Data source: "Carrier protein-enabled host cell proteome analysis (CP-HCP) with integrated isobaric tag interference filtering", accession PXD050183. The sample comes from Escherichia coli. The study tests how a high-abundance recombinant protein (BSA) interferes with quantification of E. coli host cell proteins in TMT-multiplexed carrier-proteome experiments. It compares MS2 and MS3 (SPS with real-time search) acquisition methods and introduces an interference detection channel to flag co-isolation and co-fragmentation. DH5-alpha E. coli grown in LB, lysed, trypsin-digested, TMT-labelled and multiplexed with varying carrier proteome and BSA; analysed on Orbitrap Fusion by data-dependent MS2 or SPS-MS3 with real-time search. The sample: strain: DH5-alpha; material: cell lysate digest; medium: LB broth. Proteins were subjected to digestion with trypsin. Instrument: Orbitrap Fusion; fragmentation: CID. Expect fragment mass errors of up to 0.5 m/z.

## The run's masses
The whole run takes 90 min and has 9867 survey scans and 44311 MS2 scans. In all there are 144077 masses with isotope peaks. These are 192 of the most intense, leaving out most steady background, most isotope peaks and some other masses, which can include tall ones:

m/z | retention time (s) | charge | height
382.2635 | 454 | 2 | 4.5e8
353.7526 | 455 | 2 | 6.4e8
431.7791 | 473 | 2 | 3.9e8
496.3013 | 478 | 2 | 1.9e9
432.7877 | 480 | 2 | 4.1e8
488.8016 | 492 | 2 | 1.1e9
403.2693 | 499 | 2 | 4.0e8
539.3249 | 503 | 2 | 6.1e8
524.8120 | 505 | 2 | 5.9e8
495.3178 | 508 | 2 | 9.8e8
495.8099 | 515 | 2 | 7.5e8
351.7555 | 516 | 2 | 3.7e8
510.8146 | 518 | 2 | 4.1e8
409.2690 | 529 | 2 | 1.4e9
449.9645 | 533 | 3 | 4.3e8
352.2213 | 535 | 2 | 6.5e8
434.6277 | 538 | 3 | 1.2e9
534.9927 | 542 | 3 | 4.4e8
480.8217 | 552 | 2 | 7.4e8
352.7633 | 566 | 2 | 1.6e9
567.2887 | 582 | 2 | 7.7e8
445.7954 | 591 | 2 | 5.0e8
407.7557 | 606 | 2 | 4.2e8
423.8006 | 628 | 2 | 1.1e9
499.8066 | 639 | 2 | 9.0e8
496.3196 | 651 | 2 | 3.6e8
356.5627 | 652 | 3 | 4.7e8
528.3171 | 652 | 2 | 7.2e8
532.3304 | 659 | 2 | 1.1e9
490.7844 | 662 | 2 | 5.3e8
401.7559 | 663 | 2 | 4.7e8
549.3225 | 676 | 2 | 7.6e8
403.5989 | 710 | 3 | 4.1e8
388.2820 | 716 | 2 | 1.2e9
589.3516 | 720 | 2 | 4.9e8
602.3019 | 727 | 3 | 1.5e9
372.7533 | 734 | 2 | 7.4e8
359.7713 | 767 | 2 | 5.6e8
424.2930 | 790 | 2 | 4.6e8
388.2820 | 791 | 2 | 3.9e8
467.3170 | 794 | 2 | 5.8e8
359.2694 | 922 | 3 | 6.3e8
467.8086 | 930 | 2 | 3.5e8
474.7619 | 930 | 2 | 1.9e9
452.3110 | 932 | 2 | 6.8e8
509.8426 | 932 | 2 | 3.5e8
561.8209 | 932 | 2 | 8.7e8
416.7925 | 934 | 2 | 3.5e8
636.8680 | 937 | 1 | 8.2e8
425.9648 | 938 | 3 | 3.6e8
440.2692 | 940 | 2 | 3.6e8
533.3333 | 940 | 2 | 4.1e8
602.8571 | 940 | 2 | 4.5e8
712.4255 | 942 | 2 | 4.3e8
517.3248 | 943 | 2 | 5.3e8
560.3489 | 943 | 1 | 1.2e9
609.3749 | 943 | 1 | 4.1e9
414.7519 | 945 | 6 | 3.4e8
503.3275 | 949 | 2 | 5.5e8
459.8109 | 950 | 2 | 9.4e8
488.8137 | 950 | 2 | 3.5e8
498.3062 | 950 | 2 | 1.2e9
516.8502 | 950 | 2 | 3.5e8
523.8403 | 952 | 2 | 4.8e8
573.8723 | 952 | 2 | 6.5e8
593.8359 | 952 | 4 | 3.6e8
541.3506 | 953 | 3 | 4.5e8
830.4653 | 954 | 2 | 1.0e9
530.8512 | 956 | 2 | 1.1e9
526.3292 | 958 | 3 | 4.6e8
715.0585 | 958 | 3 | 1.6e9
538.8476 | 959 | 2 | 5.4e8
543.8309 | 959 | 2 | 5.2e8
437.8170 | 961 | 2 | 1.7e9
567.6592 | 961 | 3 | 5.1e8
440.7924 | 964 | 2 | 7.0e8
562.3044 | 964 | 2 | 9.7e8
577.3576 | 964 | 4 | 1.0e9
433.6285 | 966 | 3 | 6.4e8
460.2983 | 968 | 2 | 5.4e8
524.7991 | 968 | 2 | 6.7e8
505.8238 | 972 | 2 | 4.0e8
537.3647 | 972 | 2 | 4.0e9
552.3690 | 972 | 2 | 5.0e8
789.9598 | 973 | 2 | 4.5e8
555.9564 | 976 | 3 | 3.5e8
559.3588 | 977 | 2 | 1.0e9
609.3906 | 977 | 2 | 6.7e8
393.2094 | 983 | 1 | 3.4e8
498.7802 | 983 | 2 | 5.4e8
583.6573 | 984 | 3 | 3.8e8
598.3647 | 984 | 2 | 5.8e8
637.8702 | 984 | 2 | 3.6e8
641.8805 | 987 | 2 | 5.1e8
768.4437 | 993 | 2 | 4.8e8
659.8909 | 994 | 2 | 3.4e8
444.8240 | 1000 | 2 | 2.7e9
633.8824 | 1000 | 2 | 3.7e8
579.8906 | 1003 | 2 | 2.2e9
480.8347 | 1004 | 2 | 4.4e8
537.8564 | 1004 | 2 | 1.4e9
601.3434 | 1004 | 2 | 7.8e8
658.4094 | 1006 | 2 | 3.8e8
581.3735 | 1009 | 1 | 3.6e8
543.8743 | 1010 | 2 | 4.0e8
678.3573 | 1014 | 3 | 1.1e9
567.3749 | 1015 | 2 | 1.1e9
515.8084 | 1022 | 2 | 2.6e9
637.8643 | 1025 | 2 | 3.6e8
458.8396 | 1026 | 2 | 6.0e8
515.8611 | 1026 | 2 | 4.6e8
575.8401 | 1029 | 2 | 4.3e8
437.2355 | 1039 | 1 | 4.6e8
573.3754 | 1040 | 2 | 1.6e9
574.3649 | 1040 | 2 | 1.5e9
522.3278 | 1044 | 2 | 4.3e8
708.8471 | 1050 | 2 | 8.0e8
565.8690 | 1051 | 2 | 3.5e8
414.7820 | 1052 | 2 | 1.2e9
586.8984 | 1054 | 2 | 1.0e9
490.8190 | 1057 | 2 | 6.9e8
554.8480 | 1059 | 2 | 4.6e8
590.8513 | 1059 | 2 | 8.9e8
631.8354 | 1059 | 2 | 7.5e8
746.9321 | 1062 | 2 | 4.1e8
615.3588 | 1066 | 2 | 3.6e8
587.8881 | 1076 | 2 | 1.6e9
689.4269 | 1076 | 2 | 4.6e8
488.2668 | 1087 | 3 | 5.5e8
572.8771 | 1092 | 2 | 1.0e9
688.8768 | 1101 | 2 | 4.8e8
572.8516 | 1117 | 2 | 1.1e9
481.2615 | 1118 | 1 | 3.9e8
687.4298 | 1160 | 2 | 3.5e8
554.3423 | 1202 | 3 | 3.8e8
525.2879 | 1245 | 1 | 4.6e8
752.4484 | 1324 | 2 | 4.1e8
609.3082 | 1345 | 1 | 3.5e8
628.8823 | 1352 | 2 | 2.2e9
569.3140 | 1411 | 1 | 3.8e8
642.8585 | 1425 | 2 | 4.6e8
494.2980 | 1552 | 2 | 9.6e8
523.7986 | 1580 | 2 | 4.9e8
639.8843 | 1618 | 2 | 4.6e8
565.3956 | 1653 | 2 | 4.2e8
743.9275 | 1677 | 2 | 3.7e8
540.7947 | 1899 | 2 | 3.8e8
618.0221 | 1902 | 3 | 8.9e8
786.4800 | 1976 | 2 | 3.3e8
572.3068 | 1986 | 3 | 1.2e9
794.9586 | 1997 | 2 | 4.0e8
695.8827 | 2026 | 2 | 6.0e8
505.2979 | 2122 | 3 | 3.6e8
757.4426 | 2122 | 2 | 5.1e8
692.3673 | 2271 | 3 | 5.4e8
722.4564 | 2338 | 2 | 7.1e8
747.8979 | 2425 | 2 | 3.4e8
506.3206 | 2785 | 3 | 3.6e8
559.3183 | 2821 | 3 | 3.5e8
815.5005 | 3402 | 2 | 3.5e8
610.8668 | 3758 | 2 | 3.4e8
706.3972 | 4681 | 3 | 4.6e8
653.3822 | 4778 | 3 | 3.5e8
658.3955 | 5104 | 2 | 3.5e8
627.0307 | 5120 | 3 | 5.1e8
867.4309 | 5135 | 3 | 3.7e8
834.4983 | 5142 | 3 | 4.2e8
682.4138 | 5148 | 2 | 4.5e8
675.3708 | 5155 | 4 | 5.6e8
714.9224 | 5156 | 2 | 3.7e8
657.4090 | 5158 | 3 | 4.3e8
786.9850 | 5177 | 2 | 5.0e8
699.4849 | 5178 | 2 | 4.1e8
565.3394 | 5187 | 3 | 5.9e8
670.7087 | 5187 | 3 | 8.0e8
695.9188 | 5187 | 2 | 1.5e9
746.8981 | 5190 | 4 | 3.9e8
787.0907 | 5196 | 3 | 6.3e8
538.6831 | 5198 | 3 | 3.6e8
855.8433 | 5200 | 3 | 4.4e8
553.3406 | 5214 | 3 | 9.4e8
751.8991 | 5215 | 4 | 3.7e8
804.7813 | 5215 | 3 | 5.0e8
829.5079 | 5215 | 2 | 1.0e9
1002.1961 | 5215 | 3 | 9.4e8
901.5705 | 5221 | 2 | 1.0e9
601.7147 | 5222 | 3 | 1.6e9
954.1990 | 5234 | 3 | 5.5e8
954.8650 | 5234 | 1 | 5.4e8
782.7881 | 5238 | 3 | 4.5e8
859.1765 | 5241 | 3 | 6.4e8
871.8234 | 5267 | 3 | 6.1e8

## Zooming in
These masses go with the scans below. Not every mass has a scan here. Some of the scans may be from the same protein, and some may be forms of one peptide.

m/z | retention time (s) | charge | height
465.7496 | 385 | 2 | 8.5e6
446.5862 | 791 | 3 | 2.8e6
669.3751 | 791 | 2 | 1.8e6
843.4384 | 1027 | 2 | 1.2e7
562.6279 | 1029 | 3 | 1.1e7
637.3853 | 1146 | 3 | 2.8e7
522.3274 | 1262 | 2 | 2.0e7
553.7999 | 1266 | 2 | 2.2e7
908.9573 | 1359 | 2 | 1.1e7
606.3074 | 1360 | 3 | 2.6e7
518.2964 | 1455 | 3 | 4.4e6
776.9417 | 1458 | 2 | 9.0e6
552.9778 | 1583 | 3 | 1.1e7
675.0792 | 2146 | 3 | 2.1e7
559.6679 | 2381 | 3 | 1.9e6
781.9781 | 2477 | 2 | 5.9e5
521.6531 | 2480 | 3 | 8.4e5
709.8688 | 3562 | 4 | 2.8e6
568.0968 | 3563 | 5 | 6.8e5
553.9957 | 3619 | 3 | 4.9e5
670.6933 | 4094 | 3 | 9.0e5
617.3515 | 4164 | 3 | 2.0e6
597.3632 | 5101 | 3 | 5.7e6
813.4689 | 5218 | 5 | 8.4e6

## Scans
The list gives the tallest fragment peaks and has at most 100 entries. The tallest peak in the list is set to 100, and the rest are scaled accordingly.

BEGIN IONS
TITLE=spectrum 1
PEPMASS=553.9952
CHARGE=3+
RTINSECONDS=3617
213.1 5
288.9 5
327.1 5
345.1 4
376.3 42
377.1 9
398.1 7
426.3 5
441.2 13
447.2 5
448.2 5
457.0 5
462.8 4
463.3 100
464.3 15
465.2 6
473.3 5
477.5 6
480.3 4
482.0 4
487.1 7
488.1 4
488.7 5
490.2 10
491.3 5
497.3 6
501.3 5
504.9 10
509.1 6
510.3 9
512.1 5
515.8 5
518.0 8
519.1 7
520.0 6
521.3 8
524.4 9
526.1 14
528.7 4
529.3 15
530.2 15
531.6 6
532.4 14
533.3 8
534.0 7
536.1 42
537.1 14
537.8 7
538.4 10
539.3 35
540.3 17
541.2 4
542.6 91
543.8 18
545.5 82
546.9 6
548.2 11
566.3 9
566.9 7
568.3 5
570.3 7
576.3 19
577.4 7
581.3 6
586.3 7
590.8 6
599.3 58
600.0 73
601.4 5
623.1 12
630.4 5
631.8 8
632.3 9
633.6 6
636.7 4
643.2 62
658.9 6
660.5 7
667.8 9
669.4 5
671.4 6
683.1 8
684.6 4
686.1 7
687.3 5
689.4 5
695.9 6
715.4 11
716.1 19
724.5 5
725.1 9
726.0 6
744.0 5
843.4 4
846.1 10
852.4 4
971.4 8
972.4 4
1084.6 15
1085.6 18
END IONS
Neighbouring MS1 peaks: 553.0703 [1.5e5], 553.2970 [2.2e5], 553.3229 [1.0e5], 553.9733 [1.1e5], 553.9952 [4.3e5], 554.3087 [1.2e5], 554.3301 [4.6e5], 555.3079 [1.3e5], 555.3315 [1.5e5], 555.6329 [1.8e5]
Proposed peptide: VLNAMGTGVQLLSK[+229.1629]
Probability: 99%
Could also be: none found
Annotated peaks: 213.1 (b2); 327.1 (b3); 376.3 (y1); 377.1 (y1 13C); 463.3 (y2); 464.3 (y2 13C); 529.3 (b5); 542.6 (b11^2); 548.2 (p-18^3); 566.3 (y9^2); 568.3 (b6-18); 576.3 (y3); 577.4 (y3 13C); 586.3 (b6); 599.3 (b12^2); 623.1 (y10-18^2); 632.3 (y10^2); 643.2 (b13^2); 667.8 (y11^2); 689.4 (y4); 715.4 (y12-18^2); 724.5 (y12^2); 843.4 (b9); 971.4 (b10); 972.4 (b10 13C); 1084.6 (b11)

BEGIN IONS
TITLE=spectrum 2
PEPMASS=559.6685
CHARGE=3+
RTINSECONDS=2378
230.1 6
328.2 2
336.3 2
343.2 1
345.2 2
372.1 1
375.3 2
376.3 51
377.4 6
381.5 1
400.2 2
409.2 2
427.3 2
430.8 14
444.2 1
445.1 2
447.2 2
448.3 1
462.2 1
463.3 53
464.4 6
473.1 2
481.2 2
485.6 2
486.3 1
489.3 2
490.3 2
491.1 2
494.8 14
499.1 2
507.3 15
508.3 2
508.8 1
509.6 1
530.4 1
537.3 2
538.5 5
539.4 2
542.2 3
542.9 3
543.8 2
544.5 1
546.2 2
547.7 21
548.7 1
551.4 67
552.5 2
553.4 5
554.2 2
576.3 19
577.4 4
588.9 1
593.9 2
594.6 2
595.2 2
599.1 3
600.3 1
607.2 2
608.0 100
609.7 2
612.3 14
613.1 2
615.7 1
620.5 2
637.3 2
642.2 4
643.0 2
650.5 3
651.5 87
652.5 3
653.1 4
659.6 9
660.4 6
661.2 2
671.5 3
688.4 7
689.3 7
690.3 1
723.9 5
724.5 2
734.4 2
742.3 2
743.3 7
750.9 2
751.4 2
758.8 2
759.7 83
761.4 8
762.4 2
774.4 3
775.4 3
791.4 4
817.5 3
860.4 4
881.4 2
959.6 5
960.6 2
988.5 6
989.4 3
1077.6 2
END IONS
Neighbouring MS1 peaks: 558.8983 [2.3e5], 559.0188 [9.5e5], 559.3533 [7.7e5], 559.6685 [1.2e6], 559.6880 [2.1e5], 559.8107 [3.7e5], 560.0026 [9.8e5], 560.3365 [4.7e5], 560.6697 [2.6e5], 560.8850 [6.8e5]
Compared with scan 1, this peptide measures about 17.02 Da heavier. Recurring here: scan 1's y1, y2 and y3. Moved by the same mass, divided by the ion's charge: scan 1's b9 to 860.4 (b7 here), b10 to 988.5 (b8 here), b11^2 to 551.4 (b9^2 here), b12^2 to 608.0 (b10^2 here), b13^2 to 651.5 (b11^2 here).
Proposed peptide: [+229.1629]-NAMGTGVQLLSK[+229.1629]
Probability: 98%
Could also be: none found
Annotated peaks: 376.3 (y1); 377.4 (y1 13C); 430.8 (b7^2); 463.3 (y2); 464.4 (y2 13C); 494.8 (b8^2); 551.4 (b9^2); 576.3 (y3); 577.4 (y3 13C); 608.0 (b10^2); 651.5 (b11^2); 671.5 (y4-18); 743.3 (b6-18); 761.4 (b6); 762.4 (b6 13C); 817.5 (y5); 860.4 (b7); 988.5 (b8); 989.4 (b8 13C)

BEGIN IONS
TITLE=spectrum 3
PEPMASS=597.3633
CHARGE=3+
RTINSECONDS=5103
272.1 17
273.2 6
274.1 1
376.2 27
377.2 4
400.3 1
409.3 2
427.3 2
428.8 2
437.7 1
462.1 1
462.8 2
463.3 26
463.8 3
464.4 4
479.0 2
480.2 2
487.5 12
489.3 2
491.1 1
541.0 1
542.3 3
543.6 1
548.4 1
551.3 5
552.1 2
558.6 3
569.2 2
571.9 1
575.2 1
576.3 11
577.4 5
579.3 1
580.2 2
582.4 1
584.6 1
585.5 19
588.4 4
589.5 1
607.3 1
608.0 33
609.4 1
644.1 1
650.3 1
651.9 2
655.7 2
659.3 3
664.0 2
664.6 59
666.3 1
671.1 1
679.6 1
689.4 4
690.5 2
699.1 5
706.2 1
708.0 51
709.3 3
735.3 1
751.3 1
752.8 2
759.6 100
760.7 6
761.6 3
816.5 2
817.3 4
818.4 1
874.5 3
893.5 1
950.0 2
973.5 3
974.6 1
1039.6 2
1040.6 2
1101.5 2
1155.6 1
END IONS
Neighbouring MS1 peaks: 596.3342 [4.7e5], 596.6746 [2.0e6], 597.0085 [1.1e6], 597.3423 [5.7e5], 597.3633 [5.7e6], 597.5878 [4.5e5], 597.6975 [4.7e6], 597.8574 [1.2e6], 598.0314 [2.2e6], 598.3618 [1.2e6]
Against scan 2, this peptide measures about 113.08 Da heavier. Shared peaks include that scan's y1, y2 and y3. Shifted by that mass, divided by the ion's charge: scan 2's b6 to 874.5 (b7 here), b8 to 1101.5 (b9 here), b8^2 to 551.3 (b9^2 here), b9^2 to 608.0 (b10^2 here), b10^2 to 664.6 (b11^2 here).
Proposed peptide: [+229.1629]-LNAMGTGVQLLSK[+229.1629]
Probability: 99%
Could also be: none found
Annotated peaks: 376.2 (y1); 377.2 (y1 13C); 428.8 (b7-18^2); 463.3 (y2); 487.5 (y7^2 or b8^2); 542.3 (b9-18^2); 551.3 (b9^2); 576.3 (y3); 577.4 (y3 13C); 608.0 (b10^2); 659.3 (b4); 664.6 (b11^2); 689.4 (y4); 690.5 (y4 13C); 708.0 (b12^2); 874.5 (b7); 1101.5 (b9)

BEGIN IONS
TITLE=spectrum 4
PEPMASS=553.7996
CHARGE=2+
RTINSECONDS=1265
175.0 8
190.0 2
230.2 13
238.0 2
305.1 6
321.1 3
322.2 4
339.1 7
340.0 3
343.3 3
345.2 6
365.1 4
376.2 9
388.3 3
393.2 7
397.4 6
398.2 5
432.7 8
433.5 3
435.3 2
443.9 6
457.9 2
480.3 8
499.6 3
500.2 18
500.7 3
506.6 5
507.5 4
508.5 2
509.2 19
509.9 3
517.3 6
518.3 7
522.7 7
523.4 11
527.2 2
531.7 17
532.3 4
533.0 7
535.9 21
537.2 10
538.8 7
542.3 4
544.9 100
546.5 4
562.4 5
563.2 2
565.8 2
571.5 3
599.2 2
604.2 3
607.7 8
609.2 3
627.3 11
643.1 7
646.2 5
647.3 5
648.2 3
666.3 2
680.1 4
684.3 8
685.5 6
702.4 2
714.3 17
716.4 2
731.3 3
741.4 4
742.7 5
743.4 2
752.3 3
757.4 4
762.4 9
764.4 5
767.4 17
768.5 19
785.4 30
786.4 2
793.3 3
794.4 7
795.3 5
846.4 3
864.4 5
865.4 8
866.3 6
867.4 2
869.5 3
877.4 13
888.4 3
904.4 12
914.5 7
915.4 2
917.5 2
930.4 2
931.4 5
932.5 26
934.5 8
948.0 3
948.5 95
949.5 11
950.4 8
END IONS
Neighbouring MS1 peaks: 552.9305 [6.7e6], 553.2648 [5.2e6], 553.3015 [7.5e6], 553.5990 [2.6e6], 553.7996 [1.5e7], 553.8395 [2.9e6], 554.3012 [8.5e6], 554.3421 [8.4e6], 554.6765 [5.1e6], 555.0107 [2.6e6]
Proposed peptide: [+229.1629]-YSFGTFR
Probability: 95%
Could also be: none found
Annotated peaks: 175.0 (y1); 322.2 (y2); 365.1 (a1); 393.2 (b1); 544.9 (p-18^2); 627.3 (y5 or b3); 666.3 (b4-18); 684.3 (b4); 714.3 (y6); 767.4 (b5-18); 785.4 (b5); 786.4 (b5 13C); 904.4 (a6); 914.5 (b6-18); 915.4 (b6-18 13C); 932.5 (b6)

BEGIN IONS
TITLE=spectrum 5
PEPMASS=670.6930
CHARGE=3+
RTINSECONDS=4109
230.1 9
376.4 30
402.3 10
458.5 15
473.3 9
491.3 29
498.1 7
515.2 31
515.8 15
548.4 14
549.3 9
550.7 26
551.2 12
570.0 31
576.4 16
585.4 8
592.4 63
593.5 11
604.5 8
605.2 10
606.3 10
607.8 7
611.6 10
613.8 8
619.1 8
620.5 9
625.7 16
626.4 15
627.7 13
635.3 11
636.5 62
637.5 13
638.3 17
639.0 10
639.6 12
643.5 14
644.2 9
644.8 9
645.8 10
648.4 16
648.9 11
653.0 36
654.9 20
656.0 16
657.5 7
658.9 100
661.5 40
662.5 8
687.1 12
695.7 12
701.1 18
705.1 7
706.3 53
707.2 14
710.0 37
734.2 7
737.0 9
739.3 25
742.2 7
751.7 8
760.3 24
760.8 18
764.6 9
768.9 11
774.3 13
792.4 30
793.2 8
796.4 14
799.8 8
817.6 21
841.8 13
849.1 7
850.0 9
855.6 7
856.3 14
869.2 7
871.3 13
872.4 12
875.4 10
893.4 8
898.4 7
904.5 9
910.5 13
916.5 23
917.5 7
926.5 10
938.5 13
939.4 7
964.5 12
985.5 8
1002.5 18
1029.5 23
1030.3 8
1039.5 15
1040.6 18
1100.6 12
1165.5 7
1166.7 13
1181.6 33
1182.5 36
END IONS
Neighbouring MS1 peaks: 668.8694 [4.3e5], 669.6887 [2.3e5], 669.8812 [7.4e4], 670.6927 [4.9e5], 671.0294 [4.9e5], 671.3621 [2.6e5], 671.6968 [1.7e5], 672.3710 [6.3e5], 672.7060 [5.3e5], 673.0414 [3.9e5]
Proposed peptide: [+229.1629]-C[+57.0215]C[+57.0215]GVPLIANGFTDK[+229.1629]
Probability: 99%
Could also be: none found
Annotated peaks: 376.4 (y1); 473.3 (y2-18); 491.3 (y2 or y7^2); 515.2 (b7^2); 592.4 (y3); 593.5 (y3 13C); 604.5 (y9^2); 607.8 (b9^2); 636.5 (b10^2); 653.0 (y10^2); 706.3 (b4); 707.2 (b4 13C); 710.0 (b11^2); 739.3 (y4); 796.4 (y5); 893.4 (y6-17); 898.4 (b6-18); 910.5 (y6); 916.5 (b6); 917.5 (b6 13C); 1029.5 (b7); 1030.3 (b7 13C); 1100.6 (b8)

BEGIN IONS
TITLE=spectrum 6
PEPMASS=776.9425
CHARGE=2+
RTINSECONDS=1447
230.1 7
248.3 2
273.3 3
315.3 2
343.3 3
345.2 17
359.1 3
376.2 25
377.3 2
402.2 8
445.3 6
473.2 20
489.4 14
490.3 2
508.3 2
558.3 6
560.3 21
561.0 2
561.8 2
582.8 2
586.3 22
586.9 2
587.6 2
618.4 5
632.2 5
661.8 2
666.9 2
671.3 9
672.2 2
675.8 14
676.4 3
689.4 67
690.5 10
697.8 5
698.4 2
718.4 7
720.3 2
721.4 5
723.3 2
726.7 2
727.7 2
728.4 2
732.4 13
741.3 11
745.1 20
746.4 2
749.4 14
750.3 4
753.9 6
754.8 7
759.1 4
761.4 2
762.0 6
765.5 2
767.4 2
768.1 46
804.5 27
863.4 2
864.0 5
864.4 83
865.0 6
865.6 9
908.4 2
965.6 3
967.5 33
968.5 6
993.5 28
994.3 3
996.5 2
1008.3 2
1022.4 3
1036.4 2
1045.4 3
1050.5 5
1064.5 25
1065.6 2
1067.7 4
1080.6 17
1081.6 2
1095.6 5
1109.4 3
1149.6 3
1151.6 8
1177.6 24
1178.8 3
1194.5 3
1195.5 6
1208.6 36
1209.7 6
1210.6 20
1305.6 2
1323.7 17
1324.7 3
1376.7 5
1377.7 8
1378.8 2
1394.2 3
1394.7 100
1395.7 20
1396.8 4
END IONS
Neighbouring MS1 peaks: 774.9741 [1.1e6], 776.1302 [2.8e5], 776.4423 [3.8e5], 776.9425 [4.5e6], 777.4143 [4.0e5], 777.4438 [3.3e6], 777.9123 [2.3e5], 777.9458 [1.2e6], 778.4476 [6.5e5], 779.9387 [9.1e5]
Proposed peptide: [+229.1629]-DGALYDEALK[+229.1629]
Probability: 99%
Could also be: none found
Annotated peaks: 345.2 (b1); 376.2 (y1); 377.3 (y1 13C); 402.2 (b2); 445.3 (a3); 473.2 (b3); 489.4 (y2); 490.3 (y2 13C); 558.3 (a4); 560.3 (y3); 586.3 (b4); 671.3 (y4-18); 672.2 (y4-18 13C); 689.4 (y4); 690.5 (y4 13C); 721.4 (a5); 732.4 (b5-17); 749.4 (b5); 750.3 (b5 13C); 768.1 (p-18^2); 804.5 (y5); 864.4 (b6); 967.5 (y6); 968.5 (y6 13C); 993.5 (b7); 994.3 (b7 13C); 1064.5 (b8); 1065.6 (b8 13C); 1080.6 (y7); 1081.6 (y7 13C); 1151.6 (y8); 1177.6 (b9); 1178.8 (b9 13C); 1208.6 (y9); 1209.7 (y9 13C)

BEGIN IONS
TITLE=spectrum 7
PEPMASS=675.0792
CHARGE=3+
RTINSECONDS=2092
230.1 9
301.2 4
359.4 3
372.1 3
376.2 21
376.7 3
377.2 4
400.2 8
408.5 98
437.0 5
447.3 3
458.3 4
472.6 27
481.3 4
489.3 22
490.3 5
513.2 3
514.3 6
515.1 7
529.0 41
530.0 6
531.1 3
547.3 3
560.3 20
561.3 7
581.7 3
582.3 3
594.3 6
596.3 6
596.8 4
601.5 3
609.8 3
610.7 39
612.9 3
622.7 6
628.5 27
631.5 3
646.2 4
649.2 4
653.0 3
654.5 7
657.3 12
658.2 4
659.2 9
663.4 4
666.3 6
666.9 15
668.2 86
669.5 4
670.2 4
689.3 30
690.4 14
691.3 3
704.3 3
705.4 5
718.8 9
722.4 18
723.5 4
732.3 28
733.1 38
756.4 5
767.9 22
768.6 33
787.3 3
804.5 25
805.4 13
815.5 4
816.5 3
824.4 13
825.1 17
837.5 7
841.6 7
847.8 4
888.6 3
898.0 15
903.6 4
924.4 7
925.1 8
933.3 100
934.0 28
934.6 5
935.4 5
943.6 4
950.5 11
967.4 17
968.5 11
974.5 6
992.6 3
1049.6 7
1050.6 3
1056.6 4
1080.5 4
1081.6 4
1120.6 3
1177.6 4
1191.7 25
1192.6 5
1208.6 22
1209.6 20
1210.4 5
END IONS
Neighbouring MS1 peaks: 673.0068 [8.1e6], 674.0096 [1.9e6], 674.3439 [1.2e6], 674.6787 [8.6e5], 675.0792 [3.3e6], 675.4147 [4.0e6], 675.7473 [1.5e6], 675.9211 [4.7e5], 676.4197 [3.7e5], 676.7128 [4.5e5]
Against scan 6, the neutral mass is about 470.35 Da heavier. The peaks in common include that scan's y1, y2, y3, y4, y5, y6, y7 and y9. Moved by the same mass: scan 6's b1 to 815.5 (b3 here), b3 to 943.6 (b5 here), b4 to 1056.6 (b6 here).
Proposed peptide: [+229.1629]-LK[+229.1629]DGALYDEALK[+229.1629]
Probability: 99%
Could also be: none found
Annotated peaks: 376.2 (y1); 408.5 (b3^2); 489.3 (y2); 490.3 (y2 13C); 529.0 (b6^2); 560.3 (y3); 561.3 (y3 13C); 610.7 (b7^2); 668.2 (b8^2); 689.3 (y4); 690.4 (y4 13C); 732.3 (b9^2); 767.9 (b10^2); 804.5 (y5); 805.4 (y5 13C); 815.5 (b3); 816.5 (b3 13C); 824.4 (b11^2); 943.6 (b5); 967.4 (y6); 968.5 (y6 13C); 1056.6 (b6); 1080.5 (y7); 1191.7 (a7 or y9-17); 1208.6 (y9); 1209.6 (y9 13C)

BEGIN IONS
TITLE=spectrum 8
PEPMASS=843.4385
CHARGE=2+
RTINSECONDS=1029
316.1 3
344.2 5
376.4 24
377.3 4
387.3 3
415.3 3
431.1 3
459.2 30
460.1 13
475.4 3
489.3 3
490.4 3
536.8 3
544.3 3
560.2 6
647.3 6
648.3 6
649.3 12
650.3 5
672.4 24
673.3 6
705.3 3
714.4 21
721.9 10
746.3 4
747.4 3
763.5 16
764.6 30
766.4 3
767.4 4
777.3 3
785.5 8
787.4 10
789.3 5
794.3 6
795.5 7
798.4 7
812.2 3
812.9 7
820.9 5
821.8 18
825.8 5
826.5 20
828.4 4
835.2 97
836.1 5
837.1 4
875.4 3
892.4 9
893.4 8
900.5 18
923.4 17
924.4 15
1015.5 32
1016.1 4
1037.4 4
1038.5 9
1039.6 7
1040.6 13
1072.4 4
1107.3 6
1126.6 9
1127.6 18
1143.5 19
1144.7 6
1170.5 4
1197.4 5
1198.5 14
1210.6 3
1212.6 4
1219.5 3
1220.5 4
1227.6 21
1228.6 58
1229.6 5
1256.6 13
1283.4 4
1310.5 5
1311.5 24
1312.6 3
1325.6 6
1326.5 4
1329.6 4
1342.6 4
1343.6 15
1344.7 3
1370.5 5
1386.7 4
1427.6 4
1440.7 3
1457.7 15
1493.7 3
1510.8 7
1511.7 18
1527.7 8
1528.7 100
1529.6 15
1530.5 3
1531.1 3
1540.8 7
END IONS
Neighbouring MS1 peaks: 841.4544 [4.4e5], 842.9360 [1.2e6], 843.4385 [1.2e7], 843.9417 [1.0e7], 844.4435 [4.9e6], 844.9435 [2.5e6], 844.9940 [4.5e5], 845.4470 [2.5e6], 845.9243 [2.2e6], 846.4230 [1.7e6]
Proposed peptide: [+229.1629]-NDTSFENC[+57.0215]IK[+229.1629]
Probability: 99%
Could also be: none found
Annotated peaks: 316.1 (a1); 344.2 (b1); 376.4 (y1); 377.3 (y1 13C); 431.1 (a2); 459.2 (b2); 460.1 (b2 13C); 489.3 (y2); 560.2 (b3); 647.3 (b4); 649.3 (y3); 650.3 (y3 13C); 763.5 (y4); 766.4 (a5); 794.3 (b5); 835.2 (p-17^2); 875.4 (y5-17); 892.4 (y5); 923.4 (b6); 1037.4 (b7); 1126.6 (y7); 1197.4 (b8); 1210.6 (y8-17); 1227.6 (y8); 1310.5 (b9); 1325.6 (y9-17); 1326.5 (y9-17 13C); 1342.6 (y9)

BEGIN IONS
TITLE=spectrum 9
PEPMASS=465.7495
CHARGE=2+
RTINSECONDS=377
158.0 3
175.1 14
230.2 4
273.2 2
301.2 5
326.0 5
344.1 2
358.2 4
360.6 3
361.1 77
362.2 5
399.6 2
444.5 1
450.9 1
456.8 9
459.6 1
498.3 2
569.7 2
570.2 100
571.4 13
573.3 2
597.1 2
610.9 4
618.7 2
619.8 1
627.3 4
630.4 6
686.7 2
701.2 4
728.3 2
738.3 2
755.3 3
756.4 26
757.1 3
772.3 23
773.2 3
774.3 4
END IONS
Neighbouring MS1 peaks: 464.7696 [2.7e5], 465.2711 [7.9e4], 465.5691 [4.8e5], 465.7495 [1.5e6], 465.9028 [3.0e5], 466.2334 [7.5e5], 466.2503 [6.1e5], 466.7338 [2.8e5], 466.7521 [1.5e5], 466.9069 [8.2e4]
Proposed peptide: [+229.1629]-AGPDGER
Probability: 99%
Could also be: none found
Annotated peaks: 158.0 (y1-17); 175.1 (y1); 273.2 (a1); 301.2 (b1); 358.2 (b2); 361.1 (y3); 362.2 (y3 13C); 456.8 (p-18^2); 570.2 (b4); 571.4 (b4 13C); 627.3 (b5); 630.4 (y6); 728.3 (a6); 756.4 (b6)

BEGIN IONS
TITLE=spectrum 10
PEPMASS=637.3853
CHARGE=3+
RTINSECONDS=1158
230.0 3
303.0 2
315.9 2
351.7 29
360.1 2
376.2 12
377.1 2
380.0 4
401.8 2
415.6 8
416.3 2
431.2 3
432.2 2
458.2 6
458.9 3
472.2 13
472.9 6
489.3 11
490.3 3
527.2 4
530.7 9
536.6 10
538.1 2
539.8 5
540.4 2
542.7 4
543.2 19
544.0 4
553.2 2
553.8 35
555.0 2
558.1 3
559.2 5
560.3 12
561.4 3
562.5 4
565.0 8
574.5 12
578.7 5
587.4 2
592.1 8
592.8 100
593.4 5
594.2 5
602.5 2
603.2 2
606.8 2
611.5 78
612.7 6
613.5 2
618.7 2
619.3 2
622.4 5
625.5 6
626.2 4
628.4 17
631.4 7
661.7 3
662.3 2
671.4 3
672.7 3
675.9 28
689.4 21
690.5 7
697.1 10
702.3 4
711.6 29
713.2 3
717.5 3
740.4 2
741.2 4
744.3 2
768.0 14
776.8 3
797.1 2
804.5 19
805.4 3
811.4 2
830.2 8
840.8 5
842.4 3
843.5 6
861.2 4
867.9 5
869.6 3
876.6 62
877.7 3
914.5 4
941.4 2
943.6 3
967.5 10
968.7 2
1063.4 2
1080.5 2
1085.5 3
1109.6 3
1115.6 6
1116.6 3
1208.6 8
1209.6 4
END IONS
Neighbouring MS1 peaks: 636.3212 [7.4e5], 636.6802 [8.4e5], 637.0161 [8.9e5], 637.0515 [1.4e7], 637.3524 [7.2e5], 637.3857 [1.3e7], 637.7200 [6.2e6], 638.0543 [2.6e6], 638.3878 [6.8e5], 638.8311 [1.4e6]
Compared with scan 7, this peptide measures about 113.08 Da lighter. Recurring here: scan 7's y1, y2, y3, y4, y5, y6, y7 and y9. Moved by the same mass, divided by the ion's charge: scan 7's b3^2 to 351.7 (b2^2 here), b6 to 943.6 (b5 here), b6^2 to 472.2 (b5^2 here), b7^2 to 553.8 (b6^2 here), b8^2 to 611.5 (b7^2 here).
Proposed peptide: [+229.1629]-K[+229.1629]DGALYDEALK[+229.1629]
Probability: 99%
Could also be: none found
Annotated peaks: 351.7 (b2^2); 376.2 (y1); 377.1 (y1 13C); 472.2 (b5^2); 489.3 (y2); 490.3 (y2 13C); 543.2 (y3-17); 553.8 (b6^2); 560.3 (y3); 561.4 (y3 13C); 587.4 (b1); 611.5 (b7^2); 671.4 (y4-18); 675.9 (b8^2); 689.4 (y4); 690.5 (y4 13C); 711.6 (b9^2); 768.0 (b10^2); 804.5 (y5); 805.4 (y5 13C); 943.6 (b5); 967.5 (y6); 968.7 (y6 13C); 1080.5 (y7); 1208.6 (y9); 1209.6 (y9 13C)

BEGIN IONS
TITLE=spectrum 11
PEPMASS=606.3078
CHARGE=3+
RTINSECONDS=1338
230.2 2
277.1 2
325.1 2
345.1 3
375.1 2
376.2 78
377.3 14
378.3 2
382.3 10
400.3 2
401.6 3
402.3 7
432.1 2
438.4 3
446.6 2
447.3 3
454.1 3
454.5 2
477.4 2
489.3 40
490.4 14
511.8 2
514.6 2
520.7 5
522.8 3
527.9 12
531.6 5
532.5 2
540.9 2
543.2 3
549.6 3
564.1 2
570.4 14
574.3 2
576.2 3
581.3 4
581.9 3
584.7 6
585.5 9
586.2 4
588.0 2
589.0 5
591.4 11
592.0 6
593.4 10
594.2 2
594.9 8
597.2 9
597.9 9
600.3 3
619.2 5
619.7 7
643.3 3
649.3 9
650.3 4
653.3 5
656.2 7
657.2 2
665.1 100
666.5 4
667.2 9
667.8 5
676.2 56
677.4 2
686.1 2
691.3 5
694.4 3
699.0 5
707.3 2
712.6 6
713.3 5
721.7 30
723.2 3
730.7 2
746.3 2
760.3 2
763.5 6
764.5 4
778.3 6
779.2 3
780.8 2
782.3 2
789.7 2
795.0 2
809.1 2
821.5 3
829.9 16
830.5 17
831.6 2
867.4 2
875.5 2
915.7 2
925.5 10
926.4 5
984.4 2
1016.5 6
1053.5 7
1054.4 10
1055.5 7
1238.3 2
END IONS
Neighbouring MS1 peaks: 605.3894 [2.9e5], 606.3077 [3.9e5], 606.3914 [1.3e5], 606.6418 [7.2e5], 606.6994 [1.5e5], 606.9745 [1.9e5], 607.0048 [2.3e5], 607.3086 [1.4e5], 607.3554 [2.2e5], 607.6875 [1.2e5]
Relative to scan 8, this peptide measures about 131.04 Da heavier. Shared peaks include that scan's y1, y2, y3 and y4. Shifted by that mass: that scan's b3 to 691.3 (b4 here), b4 to 778.3 (b5 here), b5 to 925.5 (b6 here), b6 to 1054.4 (b7 here).
Proposed peptide: [+229.1629]-MNDTSFENC[+57.0215]IK[+229.1629]
Probability: 99%
Could also be: none found
Annotated peaks: 376.2 (y1); 377.3 (y1 13C); 382.3 (y4^2); 489.3 (y2); 490.4 (y2 13C); 527.9 (b7^2); 649.3 (y3); 650.3 (y3 13C); 665.1 (b9^2); 691.3 (b4); 721.7 (b10^2); 760.3 (b5-18); 763.5 (y4); 778.3 (b5); 779.2 (b5 13C); 925.5 (b6); 926.4 (b6 13C); 1054.4 (b7); 1055.5 (b7 13C)

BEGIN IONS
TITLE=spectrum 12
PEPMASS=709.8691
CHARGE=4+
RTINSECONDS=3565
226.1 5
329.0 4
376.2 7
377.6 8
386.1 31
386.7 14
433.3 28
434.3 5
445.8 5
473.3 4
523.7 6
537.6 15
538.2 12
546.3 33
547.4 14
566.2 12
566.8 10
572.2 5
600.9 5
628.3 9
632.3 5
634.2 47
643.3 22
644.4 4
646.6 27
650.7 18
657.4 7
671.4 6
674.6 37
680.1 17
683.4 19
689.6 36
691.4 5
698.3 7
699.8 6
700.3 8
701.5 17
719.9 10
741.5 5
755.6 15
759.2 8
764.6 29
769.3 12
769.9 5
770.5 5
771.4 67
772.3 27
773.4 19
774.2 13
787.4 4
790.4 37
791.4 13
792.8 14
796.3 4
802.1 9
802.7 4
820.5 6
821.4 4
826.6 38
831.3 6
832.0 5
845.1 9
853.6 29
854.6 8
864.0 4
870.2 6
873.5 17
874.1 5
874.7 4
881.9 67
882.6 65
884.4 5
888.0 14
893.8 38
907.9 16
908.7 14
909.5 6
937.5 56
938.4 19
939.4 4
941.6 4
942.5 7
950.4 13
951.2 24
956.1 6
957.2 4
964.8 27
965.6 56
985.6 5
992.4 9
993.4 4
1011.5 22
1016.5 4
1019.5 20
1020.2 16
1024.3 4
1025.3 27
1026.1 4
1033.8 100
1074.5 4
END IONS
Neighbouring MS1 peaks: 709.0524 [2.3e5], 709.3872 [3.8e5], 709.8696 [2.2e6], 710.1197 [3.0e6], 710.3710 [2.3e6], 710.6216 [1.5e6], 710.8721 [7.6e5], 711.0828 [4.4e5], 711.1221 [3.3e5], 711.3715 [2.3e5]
Proposed peptide: [+229.1629]-DQVAFFHGC[+57.0215]FVNYNHPQLGK[+229.1629]
Probability: 99%
Could also be: none found
Annotated peaks: 376.2 (y1); 433.3 (y2); 434.3 (y2 13C); 473.3 (b2); 546.3 (y3); 547.4 (y3 13C); 634.2 (y14^3); 643.3 (b4); 644.4 (b4 13C); 646.6 (b9^2); 657.4 (y4-17); 689.6 (b15^3); 719.9 (b10^2); 769.3 (b11^2); 771.4 (y5); 772.3 (y5 13C); 790.4 (b5); 791.4 (b5 13C); 826.6 (b12^2); 853.6 (y12^2); 881.9 (y13^2); 907.9 (b13^2); 908.7 (y6); 937.5 (b6); 938.4 (b6 13C); 950.4 (y14^2); 964.8 (b14^2); 1033.8 (b15^2); 1074.5 (b7)

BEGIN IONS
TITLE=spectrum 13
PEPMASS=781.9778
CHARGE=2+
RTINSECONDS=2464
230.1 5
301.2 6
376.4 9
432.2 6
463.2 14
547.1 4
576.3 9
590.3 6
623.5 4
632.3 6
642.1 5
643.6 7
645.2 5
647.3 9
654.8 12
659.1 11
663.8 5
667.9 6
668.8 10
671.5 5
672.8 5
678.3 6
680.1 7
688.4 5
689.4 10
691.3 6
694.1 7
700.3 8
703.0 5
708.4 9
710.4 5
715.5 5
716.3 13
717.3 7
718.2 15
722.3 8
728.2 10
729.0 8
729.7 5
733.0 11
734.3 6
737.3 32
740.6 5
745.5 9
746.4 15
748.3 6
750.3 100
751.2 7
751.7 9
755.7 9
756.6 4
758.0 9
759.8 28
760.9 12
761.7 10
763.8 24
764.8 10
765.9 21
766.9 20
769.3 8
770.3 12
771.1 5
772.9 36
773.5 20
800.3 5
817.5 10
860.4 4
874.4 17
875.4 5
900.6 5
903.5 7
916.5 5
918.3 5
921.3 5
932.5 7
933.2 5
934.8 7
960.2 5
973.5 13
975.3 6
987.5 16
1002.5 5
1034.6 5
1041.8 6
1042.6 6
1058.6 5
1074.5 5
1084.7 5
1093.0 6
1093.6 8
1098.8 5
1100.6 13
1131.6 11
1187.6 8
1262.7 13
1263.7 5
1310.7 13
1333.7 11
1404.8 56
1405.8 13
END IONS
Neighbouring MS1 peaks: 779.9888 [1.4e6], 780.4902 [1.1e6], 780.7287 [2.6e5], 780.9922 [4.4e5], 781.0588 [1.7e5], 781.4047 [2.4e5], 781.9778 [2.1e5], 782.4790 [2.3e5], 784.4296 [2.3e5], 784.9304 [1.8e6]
Compared with scan 1, this peptide measures about 97.02 Da lighter. Shared peaks include that scan's y1, y2, y3 and y4. Moved by the same mass: scan 1's b5 to 432.2 (b2 here), b9 to 746.4 (b6 here), b10 to 874.4 (b7 here), b11 to 987.5 (b8 here).
Proposed peptide: [+229.1629]-AMGTGVQLLSK[+229.1629]
Probability: 99%
Could also be: none found
Annotated peaks: 301.2 (b1); 376.4 (y1); 432.2 (b2); 463.2 (y2); 576.3 (y3); 590.3 (b4); 647.3 (b5); 689.4 (y4); 746.4 (b6); 772.9 (p-18^2); 817.5 (y5); 874.4 (b7); 875.4 (b7 13C); 916.5 (y6); 973.5 (y7); 987.5 (b8); 1074.5 (y8); 1100.6 (b9); 1131.6 (y9); 1187.6 (b10); 1262.7 (y10); 1263.7 (y10 13C)

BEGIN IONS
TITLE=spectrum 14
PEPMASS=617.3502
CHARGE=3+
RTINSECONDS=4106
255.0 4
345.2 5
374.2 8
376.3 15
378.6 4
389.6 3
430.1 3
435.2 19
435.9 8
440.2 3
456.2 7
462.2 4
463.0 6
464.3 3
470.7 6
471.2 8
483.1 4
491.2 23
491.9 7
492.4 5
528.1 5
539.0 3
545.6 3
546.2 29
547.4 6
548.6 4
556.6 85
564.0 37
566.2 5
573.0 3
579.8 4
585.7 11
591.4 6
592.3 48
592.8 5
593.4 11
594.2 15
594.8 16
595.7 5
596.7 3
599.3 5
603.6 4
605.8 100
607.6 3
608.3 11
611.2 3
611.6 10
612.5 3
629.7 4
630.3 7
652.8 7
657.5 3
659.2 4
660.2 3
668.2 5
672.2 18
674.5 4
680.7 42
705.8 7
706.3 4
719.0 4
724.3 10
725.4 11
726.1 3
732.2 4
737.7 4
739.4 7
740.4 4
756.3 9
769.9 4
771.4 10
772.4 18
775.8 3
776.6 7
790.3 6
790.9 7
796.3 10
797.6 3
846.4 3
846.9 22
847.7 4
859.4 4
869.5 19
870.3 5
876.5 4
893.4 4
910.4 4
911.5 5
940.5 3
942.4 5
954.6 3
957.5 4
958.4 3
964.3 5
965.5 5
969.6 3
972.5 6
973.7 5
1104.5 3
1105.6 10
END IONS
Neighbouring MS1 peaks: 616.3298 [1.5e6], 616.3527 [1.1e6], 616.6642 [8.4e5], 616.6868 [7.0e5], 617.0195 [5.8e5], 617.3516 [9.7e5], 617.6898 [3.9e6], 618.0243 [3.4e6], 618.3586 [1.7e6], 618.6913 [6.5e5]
Against scan 5, this peptide measures about 160.03 Da lighter. Shared peaks include scan 5's y1, y3, y4, y5, y6 and y10^2. Moved by the same mass, divided by the ion's charge: that scan's b4 to 546.2 (b3 here), b6 to 756.3 (b5 here), b7 to 869.5 (b6 here), b7^2 to 435.2 (b6^2 here), b8 to 940.5 (b7 here).
Proposed peptide: [+229.1629]-C[+57.0215]GVPLIANGFTDK[+229.1629]
Probability: 99%
Could also be: none found
Annotated peaks: 376.3 (y1); 435.2 (b6^2); 471.2 (b7^2); 491.2 (y2); 546.2 (b3); 547.4 (b3 13C); 556.6 (b9^2); 592.3 (y3); 611.6 (p-18^3); 652.8 (y10^2); 680.7 (b11^2); 739.4 (y4); 740.4 (y4 13C); 756.3 (b5); 796.3 (y5); 869.5 (b6); 870.3 (b6 13C); 910.4 (y6); 940.5 (b7)

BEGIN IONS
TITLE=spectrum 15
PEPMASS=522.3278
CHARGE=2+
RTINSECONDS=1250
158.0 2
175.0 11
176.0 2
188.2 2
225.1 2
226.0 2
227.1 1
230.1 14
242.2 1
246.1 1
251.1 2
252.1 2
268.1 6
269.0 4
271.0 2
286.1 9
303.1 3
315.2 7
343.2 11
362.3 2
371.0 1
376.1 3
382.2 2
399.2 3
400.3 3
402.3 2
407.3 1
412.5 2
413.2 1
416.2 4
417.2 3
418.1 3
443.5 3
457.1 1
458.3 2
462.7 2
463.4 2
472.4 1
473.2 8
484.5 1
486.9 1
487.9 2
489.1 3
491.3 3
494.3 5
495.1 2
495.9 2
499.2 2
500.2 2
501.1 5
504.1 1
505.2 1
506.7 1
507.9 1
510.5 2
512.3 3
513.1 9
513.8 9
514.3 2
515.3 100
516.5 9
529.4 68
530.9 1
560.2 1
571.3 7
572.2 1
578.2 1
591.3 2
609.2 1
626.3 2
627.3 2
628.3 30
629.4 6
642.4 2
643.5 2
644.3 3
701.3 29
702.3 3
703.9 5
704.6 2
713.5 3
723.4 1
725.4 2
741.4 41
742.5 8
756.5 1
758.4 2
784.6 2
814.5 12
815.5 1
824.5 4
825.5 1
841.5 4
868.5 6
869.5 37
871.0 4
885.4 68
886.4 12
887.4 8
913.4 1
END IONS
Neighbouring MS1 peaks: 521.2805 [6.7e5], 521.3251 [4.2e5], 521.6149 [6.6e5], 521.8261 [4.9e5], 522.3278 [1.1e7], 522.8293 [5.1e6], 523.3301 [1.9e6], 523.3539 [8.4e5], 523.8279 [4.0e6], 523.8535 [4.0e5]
Proposed peptide: [+229.1629]-IGDIIQR
Probability: 99%
Could also be: none found
Annotated peaks: 175.0 (y1); 286.1 (y2-17); 303.1 (y2); 315.2 (a1); 343.2 (b1); 382.2 (b2-18); 399.2 (y3-17); 400.3 (b2); 416.2 (y3); 512.3 (y4-17); 513.1 (p-18^2); 515.3 (b3); 529.4 (y4); 627.3 (y5-17); 628.3 (b4); 629.4 (b4 13C); 644.3 (y5); 701.3 (y6); 702.3 (y6 13C); 713.5 (a5); 741.4 (b5); 742.5 (b5 13C); 841.5 (a6); 869.5 (b6)

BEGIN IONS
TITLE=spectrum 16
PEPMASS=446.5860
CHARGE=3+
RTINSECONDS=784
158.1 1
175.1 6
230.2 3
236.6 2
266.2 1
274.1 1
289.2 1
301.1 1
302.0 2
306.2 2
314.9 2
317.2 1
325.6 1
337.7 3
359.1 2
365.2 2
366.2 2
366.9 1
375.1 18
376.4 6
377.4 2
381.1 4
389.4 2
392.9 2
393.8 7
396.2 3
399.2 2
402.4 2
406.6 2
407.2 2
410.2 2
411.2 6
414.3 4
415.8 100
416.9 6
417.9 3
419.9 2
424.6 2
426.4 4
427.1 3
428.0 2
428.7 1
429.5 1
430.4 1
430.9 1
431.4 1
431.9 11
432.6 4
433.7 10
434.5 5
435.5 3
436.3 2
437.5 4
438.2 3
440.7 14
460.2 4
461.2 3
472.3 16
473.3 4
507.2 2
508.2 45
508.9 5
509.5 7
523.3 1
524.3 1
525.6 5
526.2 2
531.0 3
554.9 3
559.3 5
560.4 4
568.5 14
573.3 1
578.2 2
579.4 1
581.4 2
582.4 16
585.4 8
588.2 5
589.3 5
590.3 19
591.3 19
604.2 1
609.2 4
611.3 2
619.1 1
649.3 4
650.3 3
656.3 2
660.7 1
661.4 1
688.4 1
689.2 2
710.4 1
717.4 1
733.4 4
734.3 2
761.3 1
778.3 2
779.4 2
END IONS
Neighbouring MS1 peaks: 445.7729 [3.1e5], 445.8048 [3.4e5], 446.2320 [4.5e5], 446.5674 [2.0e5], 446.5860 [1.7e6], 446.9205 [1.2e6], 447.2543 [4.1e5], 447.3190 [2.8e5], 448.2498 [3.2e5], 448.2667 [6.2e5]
Proposed peptide: [+229.1629]-YDTTRPSLR
Probability: 99%
Could also be: none found
Annotated peaks: 175.1 (y1); 375.1 (y3); 415.8 (y7^2); 433.7 (b5^2); 440.7 (p-18^3); 472.3 (y4); 508.2 (b2); 582.4 (b8^2); 609.2 (b3)

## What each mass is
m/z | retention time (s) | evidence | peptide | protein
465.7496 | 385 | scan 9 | [+229.1629]-AGPDGER | glpC
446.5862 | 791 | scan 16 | [+229.1629]-YDTTRPSLR | glpC
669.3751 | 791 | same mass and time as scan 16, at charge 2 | [+229.1629]-YDTTRPSLR | glpC
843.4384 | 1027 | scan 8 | [+229.1629]-NDTSFENC[+57.0215]IK[+229.1629] | glpC
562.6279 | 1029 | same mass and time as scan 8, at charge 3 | [+229.1629]-NDTSFENC[+57.0215]IK[+229.1629] | glpC
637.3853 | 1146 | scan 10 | [+229.1629]-K[+229.1629]DGALYDEALK[+229.1629] | glpC
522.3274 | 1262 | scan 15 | [+229.1629]-IGDIIQR | glpC
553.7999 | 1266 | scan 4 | [+229.1629]-YSFGTFR | glpC
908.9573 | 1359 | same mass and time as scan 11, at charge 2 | [+229.1629]-MNDTSFENC[+57.0215]IK[+229.1629] | glpC
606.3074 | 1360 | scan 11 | [+229.1629]-MNDTSFENC[+57.0215]IK[+229.1629] | glpC
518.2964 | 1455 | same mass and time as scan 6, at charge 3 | [+229.1629]-DGALYDEALK[+229.1629] | glpC
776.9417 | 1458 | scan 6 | [+229.1629]-DGALYDEALK[+229.1629] | glpC
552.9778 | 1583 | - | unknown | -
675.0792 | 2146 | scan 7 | [+229.1629]-LK[+229.1629]DGALYDEALK[+229.1629] | glpC
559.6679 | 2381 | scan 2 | [+229.1629]-NAMGTGVQLLSK[+229.1629] | glpC
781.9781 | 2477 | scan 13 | [+229.1629]-AMGTGVQLLSK[+229.1629] | glpC
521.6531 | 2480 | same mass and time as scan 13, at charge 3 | [+229.1629]-AMGTGVQLLSK[+229.1629] | glpC
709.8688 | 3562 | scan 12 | [+229.1629]-DQVAFFHGC[+57.0215]FVNYNHPQLGK[+229.1629] | glpC
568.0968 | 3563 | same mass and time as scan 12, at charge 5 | [+229.1629]-DQVAFFHGC[+57.0215]FVNYNHPQLGK[+229.1629] | glpC
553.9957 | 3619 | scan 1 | VLNAMGTGVQLLSK[+229.1629] | glpC
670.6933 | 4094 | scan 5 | [+229.1629]-C[+57.0215]C[+57.0215]GVPLIANGFTDK[+229.1629] | glpC
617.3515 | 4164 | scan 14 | [+229.1629]-C[+57.0215]GVPLIANGFTDK[+229.1629] | glpC
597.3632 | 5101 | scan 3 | [+229.1629]-LNAMGTGVQLLSK[+229.1629] | glpC
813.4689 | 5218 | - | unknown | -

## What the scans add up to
- Scans 1, 2, 3, 4, 5, 6, 7, 8, 9, 10, 11, 12, 13, 14, 15 and 16: 16 peptides of Anaerobic glycerol-3-phosphate dehydrogenase subunit C (glpC, P0A997). These scans cover residues 1-11, 34-40, 43-54, 72-78, 83-91, 140-146, 161-180, 185-198 and 201-214 of its 396 residues.